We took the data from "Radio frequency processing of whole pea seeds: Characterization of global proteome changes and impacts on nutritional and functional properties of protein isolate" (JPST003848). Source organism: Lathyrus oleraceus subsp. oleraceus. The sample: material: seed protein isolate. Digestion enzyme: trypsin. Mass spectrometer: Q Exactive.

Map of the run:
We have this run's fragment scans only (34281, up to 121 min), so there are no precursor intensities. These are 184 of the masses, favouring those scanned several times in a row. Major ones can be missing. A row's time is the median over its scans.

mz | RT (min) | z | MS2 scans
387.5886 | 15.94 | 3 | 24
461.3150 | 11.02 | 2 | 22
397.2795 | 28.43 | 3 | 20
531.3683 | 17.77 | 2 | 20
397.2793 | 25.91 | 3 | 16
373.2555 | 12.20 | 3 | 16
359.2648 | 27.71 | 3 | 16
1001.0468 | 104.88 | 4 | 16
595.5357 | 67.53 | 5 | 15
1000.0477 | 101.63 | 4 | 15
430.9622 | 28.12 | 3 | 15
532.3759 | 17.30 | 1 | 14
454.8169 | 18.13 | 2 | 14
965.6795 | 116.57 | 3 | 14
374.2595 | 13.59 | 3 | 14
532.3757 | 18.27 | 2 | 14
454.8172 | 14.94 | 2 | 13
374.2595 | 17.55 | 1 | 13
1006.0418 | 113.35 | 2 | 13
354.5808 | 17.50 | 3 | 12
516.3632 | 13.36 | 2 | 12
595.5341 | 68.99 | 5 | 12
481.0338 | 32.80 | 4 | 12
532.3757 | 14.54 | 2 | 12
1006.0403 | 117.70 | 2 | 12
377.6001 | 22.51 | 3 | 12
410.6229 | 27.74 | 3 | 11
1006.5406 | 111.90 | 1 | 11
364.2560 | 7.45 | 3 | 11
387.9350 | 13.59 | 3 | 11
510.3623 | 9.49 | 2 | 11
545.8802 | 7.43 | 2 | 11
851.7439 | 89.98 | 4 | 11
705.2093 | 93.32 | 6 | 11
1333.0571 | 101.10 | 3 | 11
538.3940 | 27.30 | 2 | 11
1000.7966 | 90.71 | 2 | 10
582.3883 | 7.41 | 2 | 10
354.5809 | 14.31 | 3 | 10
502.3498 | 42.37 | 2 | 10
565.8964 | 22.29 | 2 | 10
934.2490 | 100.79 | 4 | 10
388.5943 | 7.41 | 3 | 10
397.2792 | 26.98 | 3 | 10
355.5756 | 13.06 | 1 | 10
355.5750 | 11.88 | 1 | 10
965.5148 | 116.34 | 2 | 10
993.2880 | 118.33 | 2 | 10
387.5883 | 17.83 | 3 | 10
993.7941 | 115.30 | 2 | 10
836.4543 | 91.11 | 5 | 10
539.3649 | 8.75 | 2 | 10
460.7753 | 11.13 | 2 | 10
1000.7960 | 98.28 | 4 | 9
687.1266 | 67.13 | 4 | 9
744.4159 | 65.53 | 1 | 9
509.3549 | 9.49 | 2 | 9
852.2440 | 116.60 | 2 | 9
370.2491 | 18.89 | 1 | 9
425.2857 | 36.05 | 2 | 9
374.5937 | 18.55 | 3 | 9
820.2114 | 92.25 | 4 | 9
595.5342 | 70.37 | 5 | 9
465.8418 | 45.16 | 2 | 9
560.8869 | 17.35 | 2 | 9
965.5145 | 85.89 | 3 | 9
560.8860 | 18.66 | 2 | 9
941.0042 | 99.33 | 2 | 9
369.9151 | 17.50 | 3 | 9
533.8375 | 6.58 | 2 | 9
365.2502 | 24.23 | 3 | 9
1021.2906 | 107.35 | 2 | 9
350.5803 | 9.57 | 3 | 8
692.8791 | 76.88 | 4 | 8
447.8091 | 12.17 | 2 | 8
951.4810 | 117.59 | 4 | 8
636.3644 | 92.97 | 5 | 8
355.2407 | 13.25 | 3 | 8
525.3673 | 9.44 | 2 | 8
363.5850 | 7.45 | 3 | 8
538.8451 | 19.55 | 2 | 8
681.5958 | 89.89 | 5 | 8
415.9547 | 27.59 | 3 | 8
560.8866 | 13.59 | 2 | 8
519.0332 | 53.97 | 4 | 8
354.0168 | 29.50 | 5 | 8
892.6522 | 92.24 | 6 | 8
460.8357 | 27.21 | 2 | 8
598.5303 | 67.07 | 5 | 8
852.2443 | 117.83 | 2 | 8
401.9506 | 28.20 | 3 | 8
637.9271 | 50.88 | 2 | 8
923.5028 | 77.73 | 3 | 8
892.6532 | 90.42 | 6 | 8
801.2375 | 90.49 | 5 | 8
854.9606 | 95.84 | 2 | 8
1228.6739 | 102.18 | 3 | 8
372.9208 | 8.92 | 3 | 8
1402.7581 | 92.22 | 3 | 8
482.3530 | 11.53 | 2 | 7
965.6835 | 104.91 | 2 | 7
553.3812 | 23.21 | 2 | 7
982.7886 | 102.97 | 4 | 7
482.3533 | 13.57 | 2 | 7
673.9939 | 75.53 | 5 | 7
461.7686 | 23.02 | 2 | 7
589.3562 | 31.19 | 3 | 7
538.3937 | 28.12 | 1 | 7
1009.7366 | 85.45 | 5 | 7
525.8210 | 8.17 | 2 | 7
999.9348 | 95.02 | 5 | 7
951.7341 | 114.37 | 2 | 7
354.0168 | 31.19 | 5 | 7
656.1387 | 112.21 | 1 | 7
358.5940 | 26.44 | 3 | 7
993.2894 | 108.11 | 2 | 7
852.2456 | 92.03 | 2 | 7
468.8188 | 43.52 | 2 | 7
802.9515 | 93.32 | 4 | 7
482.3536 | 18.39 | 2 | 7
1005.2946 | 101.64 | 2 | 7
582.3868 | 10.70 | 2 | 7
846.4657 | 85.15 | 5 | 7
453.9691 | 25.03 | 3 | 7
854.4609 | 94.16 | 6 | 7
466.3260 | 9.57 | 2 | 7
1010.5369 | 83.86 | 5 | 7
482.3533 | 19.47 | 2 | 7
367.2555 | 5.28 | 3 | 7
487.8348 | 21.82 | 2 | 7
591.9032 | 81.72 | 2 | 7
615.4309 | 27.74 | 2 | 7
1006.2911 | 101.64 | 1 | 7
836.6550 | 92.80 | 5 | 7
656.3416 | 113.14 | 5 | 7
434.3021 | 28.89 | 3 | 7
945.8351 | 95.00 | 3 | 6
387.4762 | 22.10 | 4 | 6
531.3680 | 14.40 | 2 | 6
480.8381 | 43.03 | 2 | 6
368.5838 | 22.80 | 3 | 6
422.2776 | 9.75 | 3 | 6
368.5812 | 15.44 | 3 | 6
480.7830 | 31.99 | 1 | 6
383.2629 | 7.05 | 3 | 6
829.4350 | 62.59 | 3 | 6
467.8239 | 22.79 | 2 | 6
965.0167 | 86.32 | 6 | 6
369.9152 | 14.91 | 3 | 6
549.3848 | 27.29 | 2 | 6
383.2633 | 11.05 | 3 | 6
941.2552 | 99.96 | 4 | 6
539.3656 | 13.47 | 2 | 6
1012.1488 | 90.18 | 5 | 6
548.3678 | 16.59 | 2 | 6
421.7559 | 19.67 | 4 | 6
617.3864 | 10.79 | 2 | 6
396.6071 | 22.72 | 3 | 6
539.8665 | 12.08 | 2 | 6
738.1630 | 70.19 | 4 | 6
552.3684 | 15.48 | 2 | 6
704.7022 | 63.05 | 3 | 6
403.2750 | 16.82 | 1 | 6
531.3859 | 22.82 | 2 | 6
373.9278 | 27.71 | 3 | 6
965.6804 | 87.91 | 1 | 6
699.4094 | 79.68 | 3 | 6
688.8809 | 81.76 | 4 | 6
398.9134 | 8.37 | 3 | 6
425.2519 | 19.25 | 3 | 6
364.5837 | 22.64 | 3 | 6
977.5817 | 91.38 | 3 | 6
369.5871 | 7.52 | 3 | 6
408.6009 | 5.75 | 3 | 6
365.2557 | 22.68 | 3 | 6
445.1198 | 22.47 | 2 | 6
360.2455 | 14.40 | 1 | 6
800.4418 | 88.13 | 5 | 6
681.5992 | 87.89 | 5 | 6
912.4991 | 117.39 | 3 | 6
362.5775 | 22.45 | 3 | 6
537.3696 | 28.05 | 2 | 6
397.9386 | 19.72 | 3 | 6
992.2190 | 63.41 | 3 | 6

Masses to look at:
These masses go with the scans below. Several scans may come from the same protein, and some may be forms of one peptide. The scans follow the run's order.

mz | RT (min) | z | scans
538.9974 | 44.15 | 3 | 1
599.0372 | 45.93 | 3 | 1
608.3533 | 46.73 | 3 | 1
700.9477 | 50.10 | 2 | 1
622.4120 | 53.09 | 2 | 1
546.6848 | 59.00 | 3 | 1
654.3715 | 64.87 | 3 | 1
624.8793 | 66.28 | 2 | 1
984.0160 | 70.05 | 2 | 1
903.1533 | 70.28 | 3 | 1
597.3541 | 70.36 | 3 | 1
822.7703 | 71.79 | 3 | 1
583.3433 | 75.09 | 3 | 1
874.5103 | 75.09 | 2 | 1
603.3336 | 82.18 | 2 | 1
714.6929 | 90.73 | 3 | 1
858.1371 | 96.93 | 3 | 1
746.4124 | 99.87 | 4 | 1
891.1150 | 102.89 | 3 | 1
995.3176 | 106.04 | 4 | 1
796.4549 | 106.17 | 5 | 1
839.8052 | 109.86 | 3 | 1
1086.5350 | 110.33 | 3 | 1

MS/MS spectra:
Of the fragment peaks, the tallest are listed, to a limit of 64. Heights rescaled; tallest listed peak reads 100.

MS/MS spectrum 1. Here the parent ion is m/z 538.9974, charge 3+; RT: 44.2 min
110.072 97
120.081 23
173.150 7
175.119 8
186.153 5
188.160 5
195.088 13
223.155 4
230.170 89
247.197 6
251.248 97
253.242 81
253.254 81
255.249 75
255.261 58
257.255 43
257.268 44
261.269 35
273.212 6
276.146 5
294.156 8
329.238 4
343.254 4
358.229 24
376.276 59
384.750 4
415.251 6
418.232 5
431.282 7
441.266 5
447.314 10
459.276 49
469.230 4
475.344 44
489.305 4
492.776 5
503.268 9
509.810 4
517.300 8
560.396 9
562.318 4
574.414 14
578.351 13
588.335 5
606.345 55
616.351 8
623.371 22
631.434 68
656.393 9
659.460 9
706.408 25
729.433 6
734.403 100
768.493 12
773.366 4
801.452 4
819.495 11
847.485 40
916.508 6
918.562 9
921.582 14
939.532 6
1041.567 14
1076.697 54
Candidate: [+229.1629]-QTFQLHGVVK[+229.1629] (99%)
Protein: Sulfite reductase [ferredoxin], chloroplastic (SIR, Q75NZ0)
Matched peaks: 376.28 = y(1), 475.34 = y(2), 574.41 = y(3), 631.43 = y(4), 768.49 = y(5), 384.75 = y(5)²⁺, 358.23 = b(1), 459.28 = b(2), 606.35 = b(3), 734.40 = b(4), 847.49 = b(5), 492.78 = b(6)²⁺, 1041.57 = b(7), 441.27 = b(2)-H2O, 588.34 = b(3)-H2O, 431.28 = a(2), 578.35 = a(3), 706.41 = a(4), 819.50 = a(5), 195.09 = int HG, 294.16 = int HGV, 110.07 = imm(H), 120.08 = imm(F), 230.17 = tag ion

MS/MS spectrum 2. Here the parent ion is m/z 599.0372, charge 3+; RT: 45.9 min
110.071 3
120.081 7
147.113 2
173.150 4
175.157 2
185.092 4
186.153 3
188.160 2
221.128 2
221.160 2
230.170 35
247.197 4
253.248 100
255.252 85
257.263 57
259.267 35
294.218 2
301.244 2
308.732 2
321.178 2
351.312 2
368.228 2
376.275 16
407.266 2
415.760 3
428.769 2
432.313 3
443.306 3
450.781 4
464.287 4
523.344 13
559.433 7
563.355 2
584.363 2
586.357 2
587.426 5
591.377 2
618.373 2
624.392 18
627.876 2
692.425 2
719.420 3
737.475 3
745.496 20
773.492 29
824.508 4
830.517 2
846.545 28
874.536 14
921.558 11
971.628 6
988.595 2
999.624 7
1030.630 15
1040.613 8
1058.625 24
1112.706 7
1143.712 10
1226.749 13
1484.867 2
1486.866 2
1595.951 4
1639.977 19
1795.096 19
Candidate: [+229.1629]-K[+229.1629]GETPSITFK[+229.1629] (99%)
Protein: Aldose 1-epimerase (KIW84_010805, A0A9D4YN18)
Matched peaks: 376.28 = y(1), 523.34 = y(2), 624.39 = y(3), 737.48 = y(4), 824.51 = y(5), 921.56 = y(6), 587.43 = b(1), 294.22 = b(1)²⁺, 773.49 = b(3), 874.54 = b(4), 1058.63 = b(6), 586.36 = b(7)²⁺, 428.77 = b(4)-H2O²⁺, 1040.61 = b(6)-H2O, 627.88 = b(8)-H2O²⁺, 559.43 = a(1), 745.50 = a(3), 846.55 = a(4), 1030.63 = a(6), 1795.10 = parent, 120.08 = imm(F), 230.17 = tag ion

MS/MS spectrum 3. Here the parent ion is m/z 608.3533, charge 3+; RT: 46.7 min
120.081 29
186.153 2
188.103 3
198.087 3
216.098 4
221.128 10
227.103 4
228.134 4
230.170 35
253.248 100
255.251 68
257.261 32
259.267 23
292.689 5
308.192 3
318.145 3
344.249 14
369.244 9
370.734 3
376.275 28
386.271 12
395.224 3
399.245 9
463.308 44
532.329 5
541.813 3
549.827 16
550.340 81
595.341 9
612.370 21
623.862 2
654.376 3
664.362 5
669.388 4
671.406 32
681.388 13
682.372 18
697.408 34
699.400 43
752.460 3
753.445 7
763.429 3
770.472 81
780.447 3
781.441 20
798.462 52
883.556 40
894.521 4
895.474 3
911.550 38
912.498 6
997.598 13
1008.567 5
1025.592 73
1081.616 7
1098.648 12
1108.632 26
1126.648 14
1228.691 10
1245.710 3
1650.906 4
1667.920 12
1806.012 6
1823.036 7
Candidate: unidentified

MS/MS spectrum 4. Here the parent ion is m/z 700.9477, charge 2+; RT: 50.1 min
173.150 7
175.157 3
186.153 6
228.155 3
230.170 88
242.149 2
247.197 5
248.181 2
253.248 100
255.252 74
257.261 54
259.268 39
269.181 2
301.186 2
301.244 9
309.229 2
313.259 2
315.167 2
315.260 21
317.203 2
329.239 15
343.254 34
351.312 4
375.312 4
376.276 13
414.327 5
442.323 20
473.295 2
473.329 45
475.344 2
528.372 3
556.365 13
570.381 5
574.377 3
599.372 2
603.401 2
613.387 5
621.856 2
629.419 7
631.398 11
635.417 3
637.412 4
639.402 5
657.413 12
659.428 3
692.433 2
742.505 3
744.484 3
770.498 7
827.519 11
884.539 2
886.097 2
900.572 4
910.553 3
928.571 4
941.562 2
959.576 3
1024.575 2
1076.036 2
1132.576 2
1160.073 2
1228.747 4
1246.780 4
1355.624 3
Candidate: [+229.1629]-LVNTLGTPK[+229.1629] (99%)
Protein: Syntaxin-22 (KIW84_043586, A0A9D5ARZ2)
Matched peaks: 376.28 = y(1), 473.33 = y(2), 574.38 = y(3), 631.40 = y(4), 744.48 = y(5), 959.58 = y(7), 343.25 = b(1), 442.32 = b(2), 556.37 = b(3), 657.41 = b(4), 770.50 = b(5), 827.52 = b(6), 928.57 = b(7), 613.39 = y(4)-H2O, 941.56 = y(7)-H2O, 639.40 = b(4)-H2O, 910.55 = b(7)-H2O, 315.26 = a(1), 414.33 = a(2), 528.37 = a(3), 629.42 = a(4), 742.51 = a(5), 900.57 = a(7), 692.43 = parent-NH3²⁺, 315.17 = int VNT, 230.17 = tag ion

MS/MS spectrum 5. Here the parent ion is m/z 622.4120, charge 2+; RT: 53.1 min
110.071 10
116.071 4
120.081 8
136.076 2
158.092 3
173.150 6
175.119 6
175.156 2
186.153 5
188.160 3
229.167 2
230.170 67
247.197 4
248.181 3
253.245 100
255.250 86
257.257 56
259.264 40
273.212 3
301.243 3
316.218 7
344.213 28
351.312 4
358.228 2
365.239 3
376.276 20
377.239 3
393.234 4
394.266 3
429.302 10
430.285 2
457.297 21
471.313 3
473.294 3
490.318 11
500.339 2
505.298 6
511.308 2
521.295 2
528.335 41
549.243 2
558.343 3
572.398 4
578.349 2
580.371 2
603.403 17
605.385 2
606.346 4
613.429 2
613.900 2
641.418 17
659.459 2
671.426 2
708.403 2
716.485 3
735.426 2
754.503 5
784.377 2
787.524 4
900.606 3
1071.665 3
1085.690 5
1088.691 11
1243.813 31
Candidate: [+229.1629]-NLAILNK[+229.1629] (99%)
Protein: Syntaxin-52 (KIW84_054867, A0A9D4WWJ5)
Matched peaks: 376.28 = y(1), 490.32 = y(2), 603.40 = y(3), 716.49 = y(4), 787.52 = y(5), 394.27 = y(5)²⁺, 900.61 = y(6), 344.21 = b(1), 457.30 = b(2), 528.34 = b(3), 641.42 = b(4), 754.50 = b(5), 473.29 = y(2)-NH3, 511.31 = b(3)-NH3, 316.22 = a(1), 429.30 = a(2), 500.34 = a(3), 613.90 = parent-NH3²⁺, 1243.81 = parent, 230.17 = tag ion

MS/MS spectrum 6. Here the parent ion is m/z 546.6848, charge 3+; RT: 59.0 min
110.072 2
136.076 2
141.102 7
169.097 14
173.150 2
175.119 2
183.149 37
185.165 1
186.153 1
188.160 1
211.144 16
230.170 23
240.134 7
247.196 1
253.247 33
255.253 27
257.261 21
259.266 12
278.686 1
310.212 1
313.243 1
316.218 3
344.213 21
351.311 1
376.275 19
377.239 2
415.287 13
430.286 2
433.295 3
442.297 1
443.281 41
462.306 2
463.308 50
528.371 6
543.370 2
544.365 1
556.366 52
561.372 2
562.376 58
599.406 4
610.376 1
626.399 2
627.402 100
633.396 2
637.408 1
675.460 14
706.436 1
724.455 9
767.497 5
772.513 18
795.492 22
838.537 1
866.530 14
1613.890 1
Candidate: [+229.1629]-NVLAPAAPIVSK[+229.1629] (99%)
Protein: Sulfite reductase [ferredoxin], chloroplastic (SIR, Q75NZ0)
Matched peaks: 376.28 = y(1), 463.31 = y(2), 562.38 = y(3), 675.46 = y(4), 772.51 = y(5), 344.21 = b(1), 443.28 = b(2), 556.37 = b(3), 627.40 = b(4), 724.46 = b(5), 795.49 = b(6), 866.53 = b(7), 544.37 = y(3)-H2O, 610.38 = b(4)-NH3, 316.22 = a(1), 415.29 = a(2), 528.37 = a(3), 599.41 = a(4), 767.50 = a(6), 838.54 = a(7), 141.10 = int AP-CO, 169.10 = int AP, 183.15 = int PI-CO, 211.14 = int PI, 240.13 = int APA, 310.21 = int PIV, 230.17 = tag ion

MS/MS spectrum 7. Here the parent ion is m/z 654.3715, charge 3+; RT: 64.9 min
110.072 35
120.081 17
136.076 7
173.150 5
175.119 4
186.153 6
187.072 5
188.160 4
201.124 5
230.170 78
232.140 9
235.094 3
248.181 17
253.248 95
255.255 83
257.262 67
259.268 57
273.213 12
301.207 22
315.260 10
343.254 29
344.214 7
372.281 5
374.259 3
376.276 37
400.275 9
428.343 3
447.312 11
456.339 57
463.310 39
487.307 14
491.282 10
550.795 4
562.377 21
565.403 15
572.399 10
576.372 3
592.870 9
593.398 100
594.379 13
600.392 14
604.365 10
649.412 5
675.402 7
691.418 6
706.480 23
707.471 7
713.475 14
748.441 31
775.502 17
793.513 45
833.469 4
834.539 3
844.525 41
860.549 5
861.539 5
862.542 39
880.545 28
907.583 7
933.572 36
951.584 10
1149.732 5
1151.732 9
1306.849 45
Candidate: [+229.1629]-IIHLSSAC[+45.9877]LGEVSK[+229.1629] (90%)
Protein: C2H2-type domain-containing protein (KIW84_031431, A0A9D4XVA7)
Matched peaks: 376.28 = y(1), 463.31 = y(2), 562.38 = y(3), 691.42 = y(4), 748.44 = y(5), 343.25 = b(1), 456.34 = b(2), 593.40 = b(3), 706.48 = b(4), 793.51 = b(5), 880.55 = b(6), 951.58 = b(7), 550.80 = b(8)²⁺, 775.50 = b(5)-H2O, 862.54 = b(6)-H2O, 933.57 = b(7)-H2O, 315.26 = a(1), 428.34 = a(2), 565.40 = a(3), 187.07 = int GE, 201.12 = int LS, 110.07 = imm(H), 230.17 = tag ion
Probably mixed in: [+229.1629]-AVSLIFAK[+229.1629]/2 at m/z 653.93, with 400.28 = b(2), 447.31 = y(2), 487.31 = b(3), 594.38 = y(3), 600.39 = b(4), 707.47 = y(4), 713.48 = b(5), 860.55 = b(6), 907.58 = y(6)

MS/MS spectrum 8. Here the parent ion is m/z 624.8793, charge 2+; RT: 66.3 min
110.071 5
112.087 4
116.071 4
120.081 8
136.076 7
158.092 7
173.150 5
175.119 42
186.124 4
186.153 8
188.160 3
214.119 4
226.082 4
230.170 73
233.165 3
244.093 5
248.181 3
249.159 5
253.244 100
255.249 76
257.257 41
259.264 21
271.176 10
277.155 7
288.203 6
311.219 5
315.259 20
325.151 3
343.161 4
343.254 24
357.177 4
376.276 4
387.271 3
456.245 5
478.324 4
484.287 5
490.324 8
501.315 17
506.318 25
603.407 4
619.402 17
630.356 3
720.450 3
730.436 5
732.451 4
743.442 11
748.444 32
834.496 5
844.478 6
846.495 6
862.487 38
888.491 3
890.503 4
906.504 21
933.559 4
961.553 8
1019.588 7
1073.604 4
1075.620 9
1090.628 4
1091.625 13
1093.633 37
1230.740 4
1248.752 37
Candidate: [+229.1629]-IYLDNLIR (95%)
Protein: Glucan endo-1,3-beta-glucosidase (Q03467)
Matched peaks: 175.12 = y(1), 288.20 = y(2), 630.36 = y(5), 743.44 = y(6), 906.50 = y(7), 343.25 = b(1), 506.32 = b(2), 619.40 = b(3), 961.55 = b(6), 158.09 = y(1)-NH3, 271.18 = y(2)-NH3, 888.49 = y(7)-H2O, 315.26 = a(1), 478.32 = a(2), 933.56 = a(6), 1248.75 = parent, 343.16 = int LDN, 456.25 = int LDNL, 112.09 = imm(R-NH3), 136.08 = imm(Y), 230.17 = tag ion

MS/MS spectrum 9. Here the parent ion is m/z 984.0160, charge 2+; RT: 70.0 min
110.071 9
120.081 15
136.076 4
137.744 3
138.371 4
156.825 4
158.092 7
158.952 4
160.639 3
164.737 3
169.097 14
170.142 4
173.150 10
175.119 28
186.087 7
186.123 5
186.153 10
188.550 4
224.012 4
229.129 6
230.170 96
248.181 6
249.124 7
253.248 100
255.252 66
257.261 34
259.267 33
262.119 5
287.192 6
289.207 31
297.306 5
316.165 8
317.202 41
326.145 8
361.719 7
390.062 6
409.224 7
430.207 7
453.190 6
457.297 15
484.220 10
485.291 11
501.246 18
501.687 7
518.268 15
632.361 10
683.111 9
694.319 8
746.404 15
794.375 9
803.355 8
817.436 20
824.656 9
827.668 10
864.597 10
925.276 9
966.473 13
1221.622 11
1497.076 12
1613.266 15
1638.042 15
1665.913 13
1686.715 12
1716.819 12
Candidate: [+229.1629]-SPAFNALAATFESANAR (99%)
Protein: Villin-4 (KIW84_014048, A0A9D5GYM0)
Matched peaks: 175.12 = y(1), 518.27 = y(5), 794.38 = y(7), 1221.62 = y(12), 317.20 = b(1), 485.29 = b(3), 632.36 = b(4), 746.40 = b(5), 817.44 = b(6), 158.09 = y(1)-NH3, 229.13 = y(2)-NH3, 501.25 = y(5)-NH3, 289.21 = a(1), 457.30 = a(3), 316.17 = int PAF, 430.21 = int PAFN, 120.08 = imm(F), 230.17 = tag ion

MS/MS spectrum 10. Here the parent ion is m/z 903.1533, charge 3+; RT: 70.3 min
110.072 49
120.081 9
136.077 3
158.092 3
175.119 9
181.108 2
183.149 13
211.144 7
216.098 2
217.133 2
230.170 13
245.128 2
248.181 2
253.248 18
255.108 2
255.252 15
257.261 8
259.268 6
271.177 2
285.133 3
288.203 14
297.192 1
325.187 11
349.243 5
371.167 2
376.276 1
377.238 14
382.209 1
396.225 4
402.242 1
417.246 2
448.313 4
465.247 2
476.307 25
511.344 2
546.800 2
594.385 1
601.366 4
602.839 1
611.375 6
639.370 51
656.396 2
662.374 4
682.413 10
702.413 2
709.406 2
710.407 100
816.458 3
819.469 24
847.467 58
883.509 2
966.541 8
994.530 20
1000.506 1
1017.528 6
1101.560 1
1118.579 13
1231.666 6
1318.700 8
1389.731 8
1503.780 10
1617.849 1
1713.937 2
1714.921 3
Candidate: [+229.1629]-FVYAHFPINASITNSNTAIEIR (99%)
Protein: 60S ribosomal protein L9 (KIW84_021939, A0A9D4Y9Y6)
Matched peaks: 175.12 = y(1), 288.20 = y(2), 417.25 = y(3), 601.37 = y(5), 702.41 = y(6), 816.46 = y(7), 1017.53 = y(9), 1118.58 = y(10), 1231.67 = y(11), 1503.78 = y(14), 377.24 = b(1), 476.31 = b(2), 639.37 = b(3), 710.41 = b(4), 847.47 = b(5), 994.53 = b(6), 602.84 = b(8)²⁺, 158.09 = y(1)-NH3, 271.18 = y(2)-NH3, 1000.51 = y(9)-NH3, 1101.56 = y(10)-NH3, 349.24 = a(1), 448.31 = a(2), 611.38 = a(3), 682.41 = a(4), 819.47 = a(5), 966.54 = a(6), 183.15 = int PI-CO, 211.14 = int PI, 216.10 = int TN, 217.13 = int FP-CO, 245.13 = int FP, 285.13 = int HF, 325.19 = int PIN, 396.23 = int PINA, 110.07 = imm(H), 120.08 = imm(F), 136.08 = imm(Y), 230.17 = tag ion

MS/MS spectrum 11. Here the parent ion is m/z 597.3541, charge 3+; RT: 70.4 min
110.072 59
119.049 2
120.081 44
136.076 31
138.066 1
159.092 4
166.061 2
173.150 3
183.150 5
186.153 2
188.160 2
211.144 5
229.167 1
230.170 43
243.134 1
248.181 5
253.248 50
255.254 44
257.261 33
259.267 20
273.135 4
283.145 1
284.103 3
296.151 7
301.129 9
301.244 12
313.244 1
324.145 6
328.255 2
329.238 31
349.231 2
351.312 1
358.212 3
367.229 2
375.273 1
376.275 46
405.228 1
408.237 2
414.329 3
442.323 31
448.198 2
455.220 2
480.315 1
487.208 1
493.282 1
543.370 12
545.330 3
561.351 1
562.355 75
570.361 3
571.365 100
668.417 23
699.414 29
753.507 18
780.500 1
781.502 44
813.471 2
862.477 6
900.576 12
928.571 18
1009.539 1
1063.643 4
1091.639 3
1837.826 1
Candidate: [+229.1629]-VLEPLFYHWK[+229.1629] (99%)
Protein: Sulfite reductase [ferredoxin], chloroplastic (SIR, Q75NZ0)
Matched peaks: 376.28 = y(1), 562.36 = y(2), 699.41 = y(3), 862.48 = y(4), 1009.54 = y(5), 329.24 = b(1), 442.32 = b(2), 571.37 = b(3), 668.42 = b(4), 781.50 = b(5), 928.57 = b(6), 1091.64 = b(7), 545.33 = y(2)-NH3, 301.24 = a(1), 414.33 = a(2), 543.37 = a(3), 753.51 = a(5), 900.58 = a(6), 1063.64 = a(7), 183.15 = int PL-CO, 211.14 = int PL, 243.13 = int LE, 273.14 = int YH-CO, 296.15 = int HW-CO, 301.13 = int YH, 324.15 = int HW, 358.21 = int PLF, 448.20 = int FYH, 487.21 = int YHW, 110.07 = imm(H), 120.08 = imm(F), 136.08 = imm(Y), 159.09 = imm(W), 230.17 = tag ion

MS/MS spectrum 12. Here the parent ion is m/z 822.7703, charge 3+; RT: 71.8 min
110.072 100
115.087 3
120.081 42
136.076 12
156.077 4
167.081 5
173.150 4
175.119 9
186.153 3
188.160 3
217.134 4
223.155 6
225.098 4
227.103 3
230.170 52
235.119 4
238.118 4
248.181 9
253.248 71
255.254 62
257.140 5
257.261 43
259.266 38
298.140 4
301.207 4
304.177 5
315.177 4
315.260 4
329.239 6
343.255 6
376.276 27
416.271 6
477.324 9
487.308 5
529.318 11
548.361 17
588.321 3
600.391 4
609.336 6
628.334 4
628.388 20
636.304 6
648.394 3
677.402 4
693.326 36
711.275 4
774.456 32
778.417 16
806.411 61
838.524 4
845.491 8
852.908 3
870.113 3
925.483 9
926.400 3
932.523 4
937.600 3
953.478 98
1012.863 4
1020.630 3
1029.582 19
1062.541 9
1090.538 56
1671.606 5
Candidate: [+229.1629]-VSAC[+45.9877]GLFHIAYPSAPEATK[+229.1629] (90%)
Protein: Phosphatase PP2A regulatory subunit A/Splicing factor 3B subunit 1-like HEAT repeat domain-containing protein (KIW84_066139, A0A9D4WGY5)
Matched peaks: 376.28 = y(1), 477.32 = y(2), 548.36 = y(3), 677.40 = y(4), 774.46 = y(5), 845.49 = y(6), 932.52 = y(7), 1029.58 = y(8), 329.24 = b(1), 416.27 = b(2), 487.31 = b(3), 636.30 = b(4), 693.33 = b(5), 806.41 = b(6), 953.48 = b(7), 1090.54 = b(8), 778.42 = a(6), 925.48 = a(7), 1062.54 = a(8), 227.10 = int PE, 298.14 = int APE, 110.07 = imm(H), 120.08 = imm(F), 136.08 = imm(Y), 230.17 = tag ion

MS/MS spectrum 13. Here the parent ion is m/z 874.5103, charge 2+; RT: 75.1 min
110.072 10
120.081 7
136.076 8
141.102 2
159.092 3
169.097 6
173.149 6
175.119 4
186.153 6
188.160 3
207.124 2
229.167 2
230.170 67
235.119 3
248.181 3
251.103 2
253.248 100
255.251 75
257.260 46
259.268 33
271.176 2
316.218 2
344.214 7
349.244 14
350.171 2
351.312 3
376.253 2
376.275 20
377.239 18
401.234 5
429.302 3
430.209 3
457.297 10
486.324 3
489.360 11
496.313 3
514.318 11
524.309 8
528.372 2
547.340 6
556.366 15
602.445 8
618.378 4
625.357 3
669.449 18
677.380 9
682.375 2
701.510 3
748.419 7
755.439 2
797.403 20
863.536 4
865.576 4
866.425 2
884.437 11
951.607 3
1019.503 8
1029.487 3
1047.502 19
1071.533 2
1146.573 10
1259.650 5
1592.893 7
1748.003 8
Candidate: [+229.1629]-FFTGDSYVILK[+229.1629] (99%)
Protein: Villin-4 (KIW84_014048, A0A9D5GYM0)
Matched peaks: 376.28 = y(1), 489.36 = y(2), 602.45 = y(3), 701.51 = y(4), 951.61 = y(6), 377.24 = b(1), 524.31 = b(2), 625.36 = b(3), 682.38 = b(4), 797.40 = b(5), 884.44 = b(6), 1047.50 = b(7), 1146.57 = b(8), 1259.65 = b(9), 677.38 = y(10)-H2O²⁺, 866.43 = b(6)-H2O, 1029.49 = b(7)-H2O, 349.24 = a(1), 496.31 = a(2), 1019.50 = a(7), 1748.00 = parent, 350.17 = int SYV, 120.08 = imm(F), 136.08 = imm(Y), 230.17 = tag ion

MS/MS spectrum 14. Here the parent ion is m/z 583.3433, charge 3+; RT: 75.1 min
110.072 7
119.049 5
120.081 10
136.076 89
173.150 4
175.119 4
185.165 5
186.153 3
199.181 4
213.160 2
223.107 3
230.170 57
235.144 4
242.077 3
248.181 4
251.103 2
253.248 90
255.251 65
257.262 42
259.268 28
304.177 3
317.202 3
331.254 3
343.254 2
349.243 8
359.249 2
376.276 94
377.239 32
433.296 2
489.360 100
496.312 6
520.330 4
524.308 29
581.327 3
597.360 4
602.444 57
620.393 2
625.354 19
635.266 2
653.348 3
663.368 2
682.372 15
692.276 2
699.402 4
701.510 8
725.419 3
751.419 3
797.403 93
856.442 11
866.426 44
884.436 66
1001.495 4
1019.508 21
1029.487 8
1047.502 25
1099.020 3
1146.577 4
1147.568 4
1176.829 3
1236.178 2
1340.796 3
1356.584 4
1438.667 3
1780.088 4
Same neutral mass as scan 13, in a different charge state and at about the same time. The peaks in common include that scan's b(5), b(6), b(7), b(8), y(1), y(2), y(3) and y(4).
Candidate: [+229.1629]-FFTGDSYVILK[+229.1629] (99%)
Protein: Villin-4 (KIW84_014048, A0A9D5GYM0)
Matched peaks: 376.28 = y(1), 489.36 = y(2), 602.44 = y(3), 701.51 = y(4), 377.24 = b(1), 524.31 = b(2), 625.35 = b(3), 682.37 = b(4), 797.40 = b(5), 884.44 = b(6), 1047.50 = b(7), 1146.58 = b(8), 359.25 = y(1)-NH3, 866.43 = b(6)-H2O, 1029.49 = b(7)-H2O, 349.24 = a(1), 496.31 = a(2), 597.36 = a(3), 856.44 = a(6), 1019.51 = a(7), 185.17 = int VI-CO, 213.16 = int VI, 223.11 = int SY-CO, 251.10 = int SY, 120.08 = imm(F), 136.08 = imm(Y), 230.17 = tag ion

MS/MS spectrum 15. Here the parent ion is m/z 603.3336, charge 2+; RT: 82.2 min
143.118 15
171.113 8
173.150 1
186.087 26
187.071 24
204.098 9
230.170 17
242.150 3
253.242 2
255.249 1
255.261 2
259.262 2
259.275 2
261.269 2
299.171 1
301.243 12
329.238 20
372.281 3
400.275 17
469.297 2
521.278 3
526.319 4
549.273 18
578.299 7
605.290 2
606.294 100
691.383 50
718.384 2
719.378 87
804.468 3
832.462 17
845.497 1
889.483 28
Candidate: [+229.1629]-VAC[+45.9877]GIIGLQG (90%)
Protein: Superoxide dismutase [Cu-Zn] (SODCC, Q02610)
Matched peaks: 204.10 = y(2), 329.24 = b(1), 400.28 = b(2), 549.27 = b(3), 606.29 = b(4), 719.38 = b(5), 832.46 = b(6), 889.48 = b(7), 186.09 = y(2)-H2O, 187.07 = y(2)-NH3, 299.17 = y(3)-H2O, 301.24 = a(1), 372.28 = a(2), 521.28 = a(3), 578.30 = a(4), 691.38 = a(5), 804.47 = a(6), 143.12 = int GI-CO, 171.11 = int GI, 242.15 = int LQ, 230.17 = tag ion

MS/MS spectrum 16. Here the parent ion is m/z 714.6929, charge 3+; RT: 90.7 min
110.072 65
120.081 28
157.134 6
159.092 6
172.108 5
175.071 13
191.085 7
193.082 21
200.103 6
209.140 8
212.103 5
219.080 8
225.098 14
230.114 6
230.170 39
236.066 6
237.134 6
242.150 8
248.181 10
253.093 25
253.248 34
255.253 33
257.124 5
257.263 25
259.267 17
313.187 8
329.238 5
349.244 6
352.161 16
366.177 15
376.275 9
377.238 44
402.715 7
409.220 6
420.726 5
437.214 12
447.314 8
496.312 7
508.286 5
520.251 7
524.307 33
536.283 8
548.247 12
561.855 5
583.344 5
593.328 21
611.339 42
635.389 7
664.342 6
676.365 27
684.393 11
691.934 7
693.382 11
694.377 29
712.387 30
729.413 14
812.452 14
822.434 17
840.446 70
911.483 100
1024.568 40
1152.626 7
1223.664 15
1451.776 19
Candidate: [+229.1629]-FFSTQALQAIDHVMMSS (99%)
Protein: Phosphatase PP2A regulatory subunit A/Splicing factor 3B subunit 1-like HEAT repeat domain-containing protein (KIW84_066139, A0A9D4WGY5)
Matched peaks: 193.08 = y(2), 377.24 = b(1), 524.31 = b(2), 611.34 = b(3), 712.39 = b(4), 840.45 = b(5), 911.48 = b(6), 1024.57 = b(7), 1152.63 = b(8), 1223.66 = b(9), 1451.78 = b(11), 175.07 = y(2)-H2O, 593.33 = b(3)-H2O, 694.38 = b(4)-H2O, 822.43 = b(5)-H2O, 349.24 = a(1), 496.31 = a(2), 583.34 = a(3), 684.39 = a(4), 812.45 = a(5), 172.11 = int QA-CO, 191.09 = int MS-CO, 200.10 = int QA, 209.14 = int HV-CO, 212.10 = int TQ-H2O, 219.08 = int MS, 225.10 = int DH-CO, 230.11 = int TQ, 237.13 = int HV, 242.15 = int LQ, 253.09 = int DH, 313.19 = int QAL, 352.16 = int DHV, 366.18 = int IDH, 437.21 = int AIDH, 110.07 = imm(H), 120.08 = imm(F), 230.17 = tag ion

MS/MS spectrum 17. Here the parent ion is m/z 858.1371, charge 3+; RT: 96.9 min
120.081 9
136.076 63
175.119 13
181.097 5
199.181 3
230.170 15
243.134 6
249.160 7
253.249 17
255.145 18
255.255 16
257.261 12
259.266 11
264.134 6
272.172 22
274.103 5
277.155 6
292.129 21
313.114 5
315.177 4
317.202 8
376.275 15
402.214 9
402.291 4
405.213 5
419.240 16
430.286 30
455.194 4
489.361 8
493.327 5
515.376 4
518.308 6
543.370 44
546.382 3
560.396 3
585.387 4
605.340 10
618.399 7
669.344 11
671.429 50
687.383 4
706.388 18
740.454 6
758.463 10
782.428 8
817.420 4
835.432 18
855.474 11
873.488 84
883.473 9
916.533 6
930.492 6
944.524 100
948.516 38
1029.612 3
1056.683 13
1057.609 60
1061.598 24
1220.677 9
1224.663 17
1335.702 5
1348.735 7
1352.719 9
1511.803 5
Candidate: [+229.1629]-SLLQSDALYQYILETSVFPR (99%)
Protein: Caffeoyl-CoA O-methyltransferase 1 (KIW84_042636, A0A9D4XD71)
Matched peaks: 175.12 = y(1), 272.17 = y(2), 419.24 = y(3), 518.31 = y(4), 605.34 = y(5), 706.39 = y(6), 835.43 = y(7), 948.52 = y(8), 1061.60 = y(9), 1224.66 = y(10), 1352.72 = y(11), 317.20 = b(1), 430.29 = b(2), 543.37 = b(3), 671.43 = b(4), 758.46 = b(5), 873.49 = b(6), 944.52 = b(7), 1057.61 = b(8), 1220.68 = b(9), 1348.74 = b(10), 1511.80 = b(11), 255.15 = y(2)-NH3, 402.21 = y(3)-NH3, 817.42 = y(7)-H2O, 1335.70 = y(11)-NH3, 740.45 = b(5)-H2O, 855.47 = b(6)-H2O, 402.29 = a(2), 515.38 = a(3), 916.53 = a(7), 1029.61 = a(8), 243.13 = int LE, 249.16 = int LY-CO, 264.13 = int YQ-CO, 274.10 = int SDA, 277.16 = int LY, 292.13 = int YQ, 405.21 = int LYQ, 455.19 = int YQY, 120.08 = imm(F), 136.08 = imm(Y), 230.17 = tag ion

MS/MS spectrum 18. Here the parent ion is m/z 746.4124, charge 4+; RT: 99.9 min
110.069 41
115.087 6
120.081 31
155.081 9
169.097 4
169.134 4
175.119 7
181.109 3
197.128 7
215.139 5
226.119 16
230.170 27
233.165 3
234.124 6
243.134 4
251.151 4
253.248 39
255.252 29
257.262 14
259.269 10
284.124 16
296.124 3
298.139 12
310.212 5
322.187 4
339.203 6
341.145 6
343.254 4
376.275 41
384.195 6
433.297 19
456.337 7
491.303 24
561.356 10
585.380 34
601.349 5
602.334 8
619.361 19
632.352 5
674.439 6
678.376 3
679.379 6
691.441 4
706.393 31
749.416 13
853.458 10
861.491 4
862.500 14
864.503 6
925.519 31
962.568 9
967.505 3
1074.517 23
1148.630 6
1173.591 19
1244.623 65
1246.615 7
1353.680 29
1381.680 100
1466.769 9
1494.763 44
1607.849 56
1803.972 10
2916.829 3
Candidate: [+229.1629]-LLEPQDC[+45.9877]VAHILPVIVNFSQDK[+229.1629] (90%)
Protein: Phosphatase PP2A regulatory subunit A/Splicing factor 3B subunit 1-like HEAT repeat domain-containing protein (KIW84_066139, A0A9D4WGY5)
Matched peaks: 376.28 = y(1), 491.30 = y(2), 619.36 = y(3), 706.39 = y(4), 853.46 = y(5), 967.51 = y(6), 343.25 = b(1), 456.34 = b(2), 585.38 = b(3), 925.52 = b(6), 1074.52 = b(7), 1173.59 = b(8), 1244.62 = b(9), 1381.68 = b(10), 1494.76 = b(11), 1607.85 = b(12), 1803.97 = b(14), 601.35 = y(3)-H2O, 602.33 = y(3)-NH3, 861.49 = y(13)-NH3²⁺, 1353.68 = a(10), 1466.77 = a(11), 169.13 = int PV-CO, 197.13 = int PV, 215.14 = int LE-CO, 226.12 = int PQ, 243.13 = int LE, 251.15 = int HI, 310.21 = int LPV, 322.19 = int AHI, 341.15 = int PQD, 110.07 = imm(H), 120.08 = imm(F), 230.17 = tag ion

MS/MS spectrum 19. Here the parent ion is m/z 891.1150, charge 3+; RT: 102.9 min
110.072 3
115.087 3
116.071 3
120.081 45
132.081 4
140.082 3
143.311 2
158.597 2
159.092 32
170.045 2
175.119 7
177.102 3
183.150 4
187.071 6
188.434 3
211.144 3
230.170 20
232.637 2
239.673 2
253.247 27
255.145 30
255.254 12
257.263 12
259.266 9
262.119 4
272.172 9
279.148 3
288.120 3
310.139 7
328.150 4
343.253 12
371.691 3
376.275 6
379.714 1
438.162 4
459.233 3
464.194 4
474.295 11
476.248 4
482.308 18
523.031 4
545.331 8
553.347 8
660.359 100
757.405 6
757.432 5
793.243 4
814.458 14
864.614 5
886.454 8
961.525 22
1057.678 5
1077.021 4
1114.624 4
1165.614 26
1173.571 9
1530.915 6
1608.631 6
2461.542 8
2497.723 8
Candidate: [+229.1629]-LMADPETGEFWGFFGGFAPLPR (99%)
Protein: Villin-4 (KIW84_014048, A0A9D5GYM0)
Matched peaks: 175.12 = y(1), 272.17 = y(2), 482.31 = y(4), 553.35 = y(5), 757.43 = y(7), 814.46 = y(8), 961.53 = y(9), 1165.61 = y(11), 343.25 = b(1), 474.30 = b(2), 545.33 = b(3), 660.36 = b(4), 757.41 = b(5), 886.45 = b(6), 1173.57 = b(9), 255.15 = y(2)-NH3, 183.15 = int PL-CO, 187.07 = int AD, 211.14 = int PL, 262.12 = int FGG, 288.12 = int ETG, 310.14 = int PET-H2O, 328.15 = int PET, 120.08 = imm(F), 159.09 = imm(W), 230.17 = tag ion

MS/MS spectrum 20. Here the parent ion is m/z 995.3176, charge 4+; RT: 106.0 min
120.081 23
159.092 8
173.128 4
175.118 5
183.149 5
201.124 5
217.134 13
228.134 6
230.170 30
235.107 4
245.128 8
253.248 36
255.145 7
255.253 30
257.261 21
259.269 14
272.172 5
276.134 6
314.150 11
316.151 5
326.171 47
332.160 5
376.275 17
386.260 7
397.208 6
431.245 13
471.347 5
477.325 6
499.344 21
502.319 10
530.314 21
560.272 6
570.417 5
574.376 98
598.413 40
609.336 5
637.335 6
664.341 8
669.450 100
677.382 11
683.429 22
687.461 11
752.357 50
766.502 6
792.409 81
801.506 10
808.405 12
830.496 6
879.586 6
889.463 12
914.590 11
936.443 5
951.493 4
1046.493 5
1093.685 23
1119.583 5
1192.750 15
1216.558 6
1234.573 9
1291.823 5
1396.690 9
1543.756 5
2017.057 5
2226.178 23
Candidate: [+229.1629]-VGLVAPIDVVVPPGNTGLDPSQTSFFQVLNIPTK[+229.1629] (90%)
Protein: 60S acidic ribosomal protein P0 (KIW84_021144, A0A9D4Y705)
Matched peaks: 376.28 = y(1), 477.33 = y(2), 574.38 = y(3), 687.46 = y(4), 801.51 = y(5), 914.59 = y(6), 386.26 = b(2), 499.34 = b(3), 598.41 = b(4), 669.45 = b(5), 766.50 = b(6), 879.59 = b(7), 1093.69 = b(9), 1192.75 = b(10), 1291.82 = b(11), 471.35 = a(3), 570.42 = a(4), 326.17 = int PID, 397.21 = int APID, 120.08 = imm(F), 230.17 = tag ion
Probably mixed in: [+229.1629]-SNVFDPFSLDVWDPLK[+229.1629]DFPFSNSSLSASFPR/4 at m/z 995.01, with 175.12 = y(1), 272.17 = y(2), 431.25 = b(2), 530.31 = b(3), 664.34 = y(6), 677.38 = b(4), 792.41 = b(5), 889.46 = b(6), 951.49 = y(9), 1396.69 = y(13), 1543.76 = y(14), 2226.18 = y(18)

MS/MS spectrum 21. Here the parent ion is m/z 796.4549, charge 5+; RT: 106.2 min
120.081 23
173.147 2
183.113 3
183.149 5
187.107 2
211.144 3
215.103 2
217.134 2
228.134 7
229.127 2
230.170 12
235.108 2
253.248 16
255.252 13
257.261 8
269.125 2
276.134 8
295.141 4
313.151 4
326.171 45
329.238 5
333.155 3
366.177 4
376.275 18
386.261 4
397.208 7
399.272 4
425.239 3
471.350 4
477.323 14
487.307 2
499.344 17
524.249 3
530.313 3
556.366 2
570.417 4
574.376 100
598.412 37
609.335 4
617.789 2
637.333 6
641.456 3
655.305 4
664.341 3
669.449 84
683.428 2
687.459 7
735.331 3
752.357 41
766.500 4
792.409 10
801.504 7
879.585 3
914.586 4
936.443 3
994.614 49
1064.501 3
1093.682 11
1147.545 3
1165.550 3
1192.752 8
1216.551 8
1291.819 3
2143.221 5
Same neutral mass as scan 20, at another charge and at about the same time. The peaks in common include that scan's b(10), b(11), y(1), y(2), y(3), y(4), y(5) and y(6).
Candidate: [+229.1629]-VGLVAPIDVVVPPGNTGLDPSQTSFFQVLNIPTK[+229.1629] (99%)
Protein: 60S acidic ribosomal protein P0 (KIW84_021144, A0A9D4Y705)
Matched peaks: 376.28 = y(1), 477.32 = y(2), 574.38 = y(3), 687.46 = y(4), 801.50 = y(5), 914.59 = y(6), 329.24 = b(1), 386.26 = b(2), 499.34 = b(3), 598.41 = b(4), 669.45 = b(5), 766.50 = b(6), 879.59 = b(7), 994.61 = b(8), 1093.68 = b(9), 1192.75 = b(10), 1291.82 = b(11), 556.37 = y(3)-H2O, 471.35 = a(3), 570.42 = a(4), 641.46 = a(5), 183.15 = int PI-CO, 187.11 = int DV-CO, 211.14 = int PI, 215.10 = int DV, 228.13 = int QV, 235.11 = int SF, 269.13 = int PGN, 276.13 = int FQ, 295.14 = int FF, 313.15 = int PSQ, 326.17 = int PID, 366.18 = int PPGN, 397.21 = int APID, 425.24 = int PIDV, 524.25 = int PPGNTG, 120.08 = imm(F), 230.17 = tag ion

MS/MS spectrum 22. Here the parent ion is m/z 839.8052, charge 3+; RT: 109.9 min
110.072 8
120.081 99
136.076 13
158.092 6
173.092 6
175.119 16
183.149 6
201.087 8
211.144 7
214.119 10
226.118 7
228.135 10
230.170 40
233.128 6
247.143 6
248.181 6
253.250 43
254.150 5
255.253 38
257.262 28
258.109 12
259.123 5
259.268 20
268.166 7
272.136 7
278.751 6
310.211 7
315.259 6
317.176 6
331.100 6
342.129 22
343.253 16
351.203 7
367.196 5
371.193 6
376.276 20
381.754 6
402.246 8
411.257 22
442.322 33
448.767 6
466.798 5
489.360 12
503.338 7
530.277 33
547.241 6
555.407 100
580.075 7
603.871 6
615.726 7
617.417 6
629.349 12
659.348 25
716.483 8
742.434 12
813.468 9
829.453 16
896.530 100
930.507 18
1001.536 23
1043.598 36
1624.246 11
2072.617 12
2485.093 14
Candidate: [+229.1629]-LVLPEDFFVNIATAVGAEINR (99%)
Protein: Reticulon-like protein (KIW84_020510, A0A9D5B475)
Matched peaks: 175.12 = y(1), 402.25 = y(3), 659.35 = y(6), 829.45 = y(8), 930.51 = y(9), 1001.54 = y(10), 343.25 = b(1), 442.32 = b(2), 555.41 = b(3), 896.53 = b(6), 1043.60 = b(7), 158.09 = y(1)-NH3, 272.14 = y(2)-NH3, 315.26 = a(1), 173.09 = int AT, 183.15 = int LP-CO, 201.09 = int AE, 211.14 = int LP, 214.12 = int VN, 228.14 = int NI, 247.14 = int FV, 258.11 = int GAE, 310.21 = int VLP, 342.13 = int PED, 371.19 = int GAEI, 120.08 = imm(F), 230.17 = tag ion

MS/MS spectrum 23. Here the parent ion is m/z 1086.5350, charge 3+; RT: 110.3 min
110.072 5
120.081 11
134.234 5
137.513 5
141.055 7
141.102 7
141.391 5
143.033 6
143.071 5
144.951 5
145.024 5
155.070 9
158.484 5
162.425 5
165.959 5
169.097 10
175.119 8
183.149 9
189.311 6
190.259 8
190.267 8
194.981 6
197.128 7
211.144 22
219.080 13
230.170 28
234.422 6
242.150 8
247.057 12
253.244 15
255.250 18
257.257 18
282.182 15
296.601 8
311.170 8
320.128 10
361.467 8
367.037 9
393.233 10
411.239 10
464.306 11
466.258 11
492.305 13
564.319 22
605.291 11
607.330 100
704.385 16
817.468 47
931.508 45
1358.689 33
Candidate: [+229.1629]-YVDPLNITAM[+15.9949]AC[+45.9877]PAFPLC[+45.9877]PLAITEAER with an M+1 precursor (80%); alternatively [+229.1629]-YVDPLNITAMAC[+45.9877]P[+15.9949]AFPLC[+45.9877]PLAITEAER with an M+1 precursor (10%)
Protein: Sulfite reductase [ferredoxin], chloroplastic (SIR, Q75NZ0)
Matched peaks, taking the likeliest candidate: 175.12 = y(1), 605.29 = y(5), 1358.69 = y(12), 393.23 = b(1), 492.31 = b(2), 607.33 = b(3), 704.39 = b(4), 817.47 = b(5), 931.51 = b(6), 464.31 = a(2), 141.10 = int PA-CO, 169.10 = int PA, 183.15 = int PL-CO, 211.14 = int PL, 219.08 = int AM[+15.9949], 247.06 = int C[+45.9877]P, 282.18 = int PLA, 320.13 = int TAM[+15.9949], 120.08 = imm(F), 230.17 = tag ion

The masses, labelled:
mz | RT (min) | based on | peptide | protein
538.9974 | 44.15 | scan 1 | [+229.1629]-QTFQLHGVVK[+229.1629] | SIR
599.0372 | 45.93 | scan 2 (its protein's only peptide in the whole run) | [+229.1629]-K[+229.1629]GETPSITFK[+229.1629] | Aldose 1-epimerase (A0A9D4YN18) (rests on one peptide)
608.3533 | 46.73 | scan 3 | unknown | -
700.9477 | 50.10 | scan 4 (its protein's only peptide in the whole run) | [+229.1629]-LVNTLGTPK[+229.1629] | Syntaxin-22 (A0A9D5ARZ2) (rests on one peptide)
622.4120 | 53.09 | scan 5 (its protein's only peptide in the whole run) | [+229.1629]-NLAILNK[+229.1629] | Syntaxin-52 (A0A9D4WWJ5) (rests on one peptide)
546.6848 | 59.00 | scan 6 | [+229.1629]-NVLAPAAPIVSK[+229.1629] | SIR
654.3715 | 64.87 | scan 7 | [+229.1629]-IIHLSSAC[+45.9877]LGEVSK[+229.1629] | C2H2-type domain-containing protein (A0A9D4XVA7)
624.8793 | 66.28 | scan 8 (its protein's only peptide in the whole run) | [+229.1629]-IYLDNLIR | Glucan endo-1,3-beta-glucosidase (Q03467) (rests on one peptide)
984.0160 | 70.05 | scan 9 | [+229.1629]-SPAFNALAATFESANAR | Villin-4 (A0A9D5GYM0)
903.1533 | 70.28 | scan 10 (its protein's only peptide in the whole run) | [+229.1629]-FVYAHFPINASITNSNTAIEIR | 60S ribosomal protein L9 (A0A9D4Y9Y6) (rests on one peptide)
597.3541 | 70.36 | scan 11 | [+229.1629]-VLEPLFYHWK[+229.1629] | SIR
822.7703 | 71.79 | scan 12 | [+229.1629]-VSAC[+45.9877]GLFHIAYPSAPEATK[+229.1629] | Phosphatase PP2A regulatory subunit A/Splicing factor 3B subunit 1-like HEAT repeat domain-containing protein (A0A9D4WGY5)
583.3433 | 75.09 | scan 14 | [+229.1629]-FFTGDSYVILK[+229.1629] | Villin-4 (A0A9D5GYM0)
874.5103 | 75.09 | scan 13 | [+229.1629]-FFTGDSYVILK[+229.1629] | Villin-4 (A0A9D5GYM0)
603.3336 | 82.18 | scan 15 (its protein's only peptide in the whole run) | [+229.1629]-VAC[+45.9877]GIIGLQG | SODCC (rests on one peptide)
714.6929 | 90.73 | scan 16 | [+229.1629]-FFSTQALQAIDHVMMSS | Phosphatase PP2A regulatory subunit A/Splicing factor 3B subunit 1-like HEAT repeat domain-containing protein (A0A9D4WGY5)
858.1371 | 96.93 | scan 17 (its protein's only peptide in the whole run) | [+229.1629]-SLLQSDALYQYILETSVFPR | Caffeoyl-CoA O-methyltransferase 1 (A0A9D4XD71) (rests on one peptide)
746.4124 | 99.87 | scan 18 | [+229.1629]-LLEPQDC[+45.9877]VAHILPVIVNFSQDK[+229.1629] | Phosphatase PP2A regulatory subunit A/Splicing factor 3B subunit 1-like HEAT repeat domain-containing protein (A0A9D4WGY5)
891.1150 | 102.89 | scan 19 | [+229.1629]-LMADPETGEFWGFFGGFAPLPR | Villin-4 (A0A9D5GYM0)
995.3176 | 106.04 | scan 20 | [+229.1629]-VGLVAPIDVVVPPGNTGLDPSQTSFFQVLNIPTK[+229.1629] | 60S acidic ribosomal protein P0 (A0A9D4Y705)
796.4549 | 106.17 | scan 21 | [+229.1629]-VGLVAPIDVVVPPGNTGLDPSQTSFFQVLNIPTK[+229.1629] | 60S acidic ribosomal protein P0 (A0A9D4Y705)
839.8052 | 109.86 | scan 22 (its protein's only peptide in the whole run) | [+229.1629]-LVLPEDFFVNIATAVGAEINR | Reticulon-like protein (A0A9D5B475) (rests on one peptide)
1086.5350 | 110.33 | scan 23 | [+229.1629]-YVDPLNITAM[+15.9949]AC[+45.9877]PAFPLC[+45.9877]PLAITEAER with an M+1 precursor (site uncertain) | SIR

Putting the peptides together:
- Scans 1, 6, 11 and 23: 4 peptides of Sulfite reductase [ferredoxin], chloroplastic (SIR, Q75NZ0). These scans cover residues 160-169, 196-207, 484-510 and 592-601 of its 685 residues.
- Scans 9, 13, 14 and 19: 3 peptides of Villin-4 (KIW84_014048, A0A9D5GYM0). These scans cover residues 42-52, 218-239 and 786-802 of its 961 residues.
- Scans 12, 16 and 18: 3 peptides of Phosphatase PP2A regulatory subunit A/Splicing factor 3B subunit 1-like HEAT repeat domain-containing protein (KIW84_066139, A0A9D4WGY5). These scans cover residues 143-161, 232-253 and 571-587 of its 587 residues.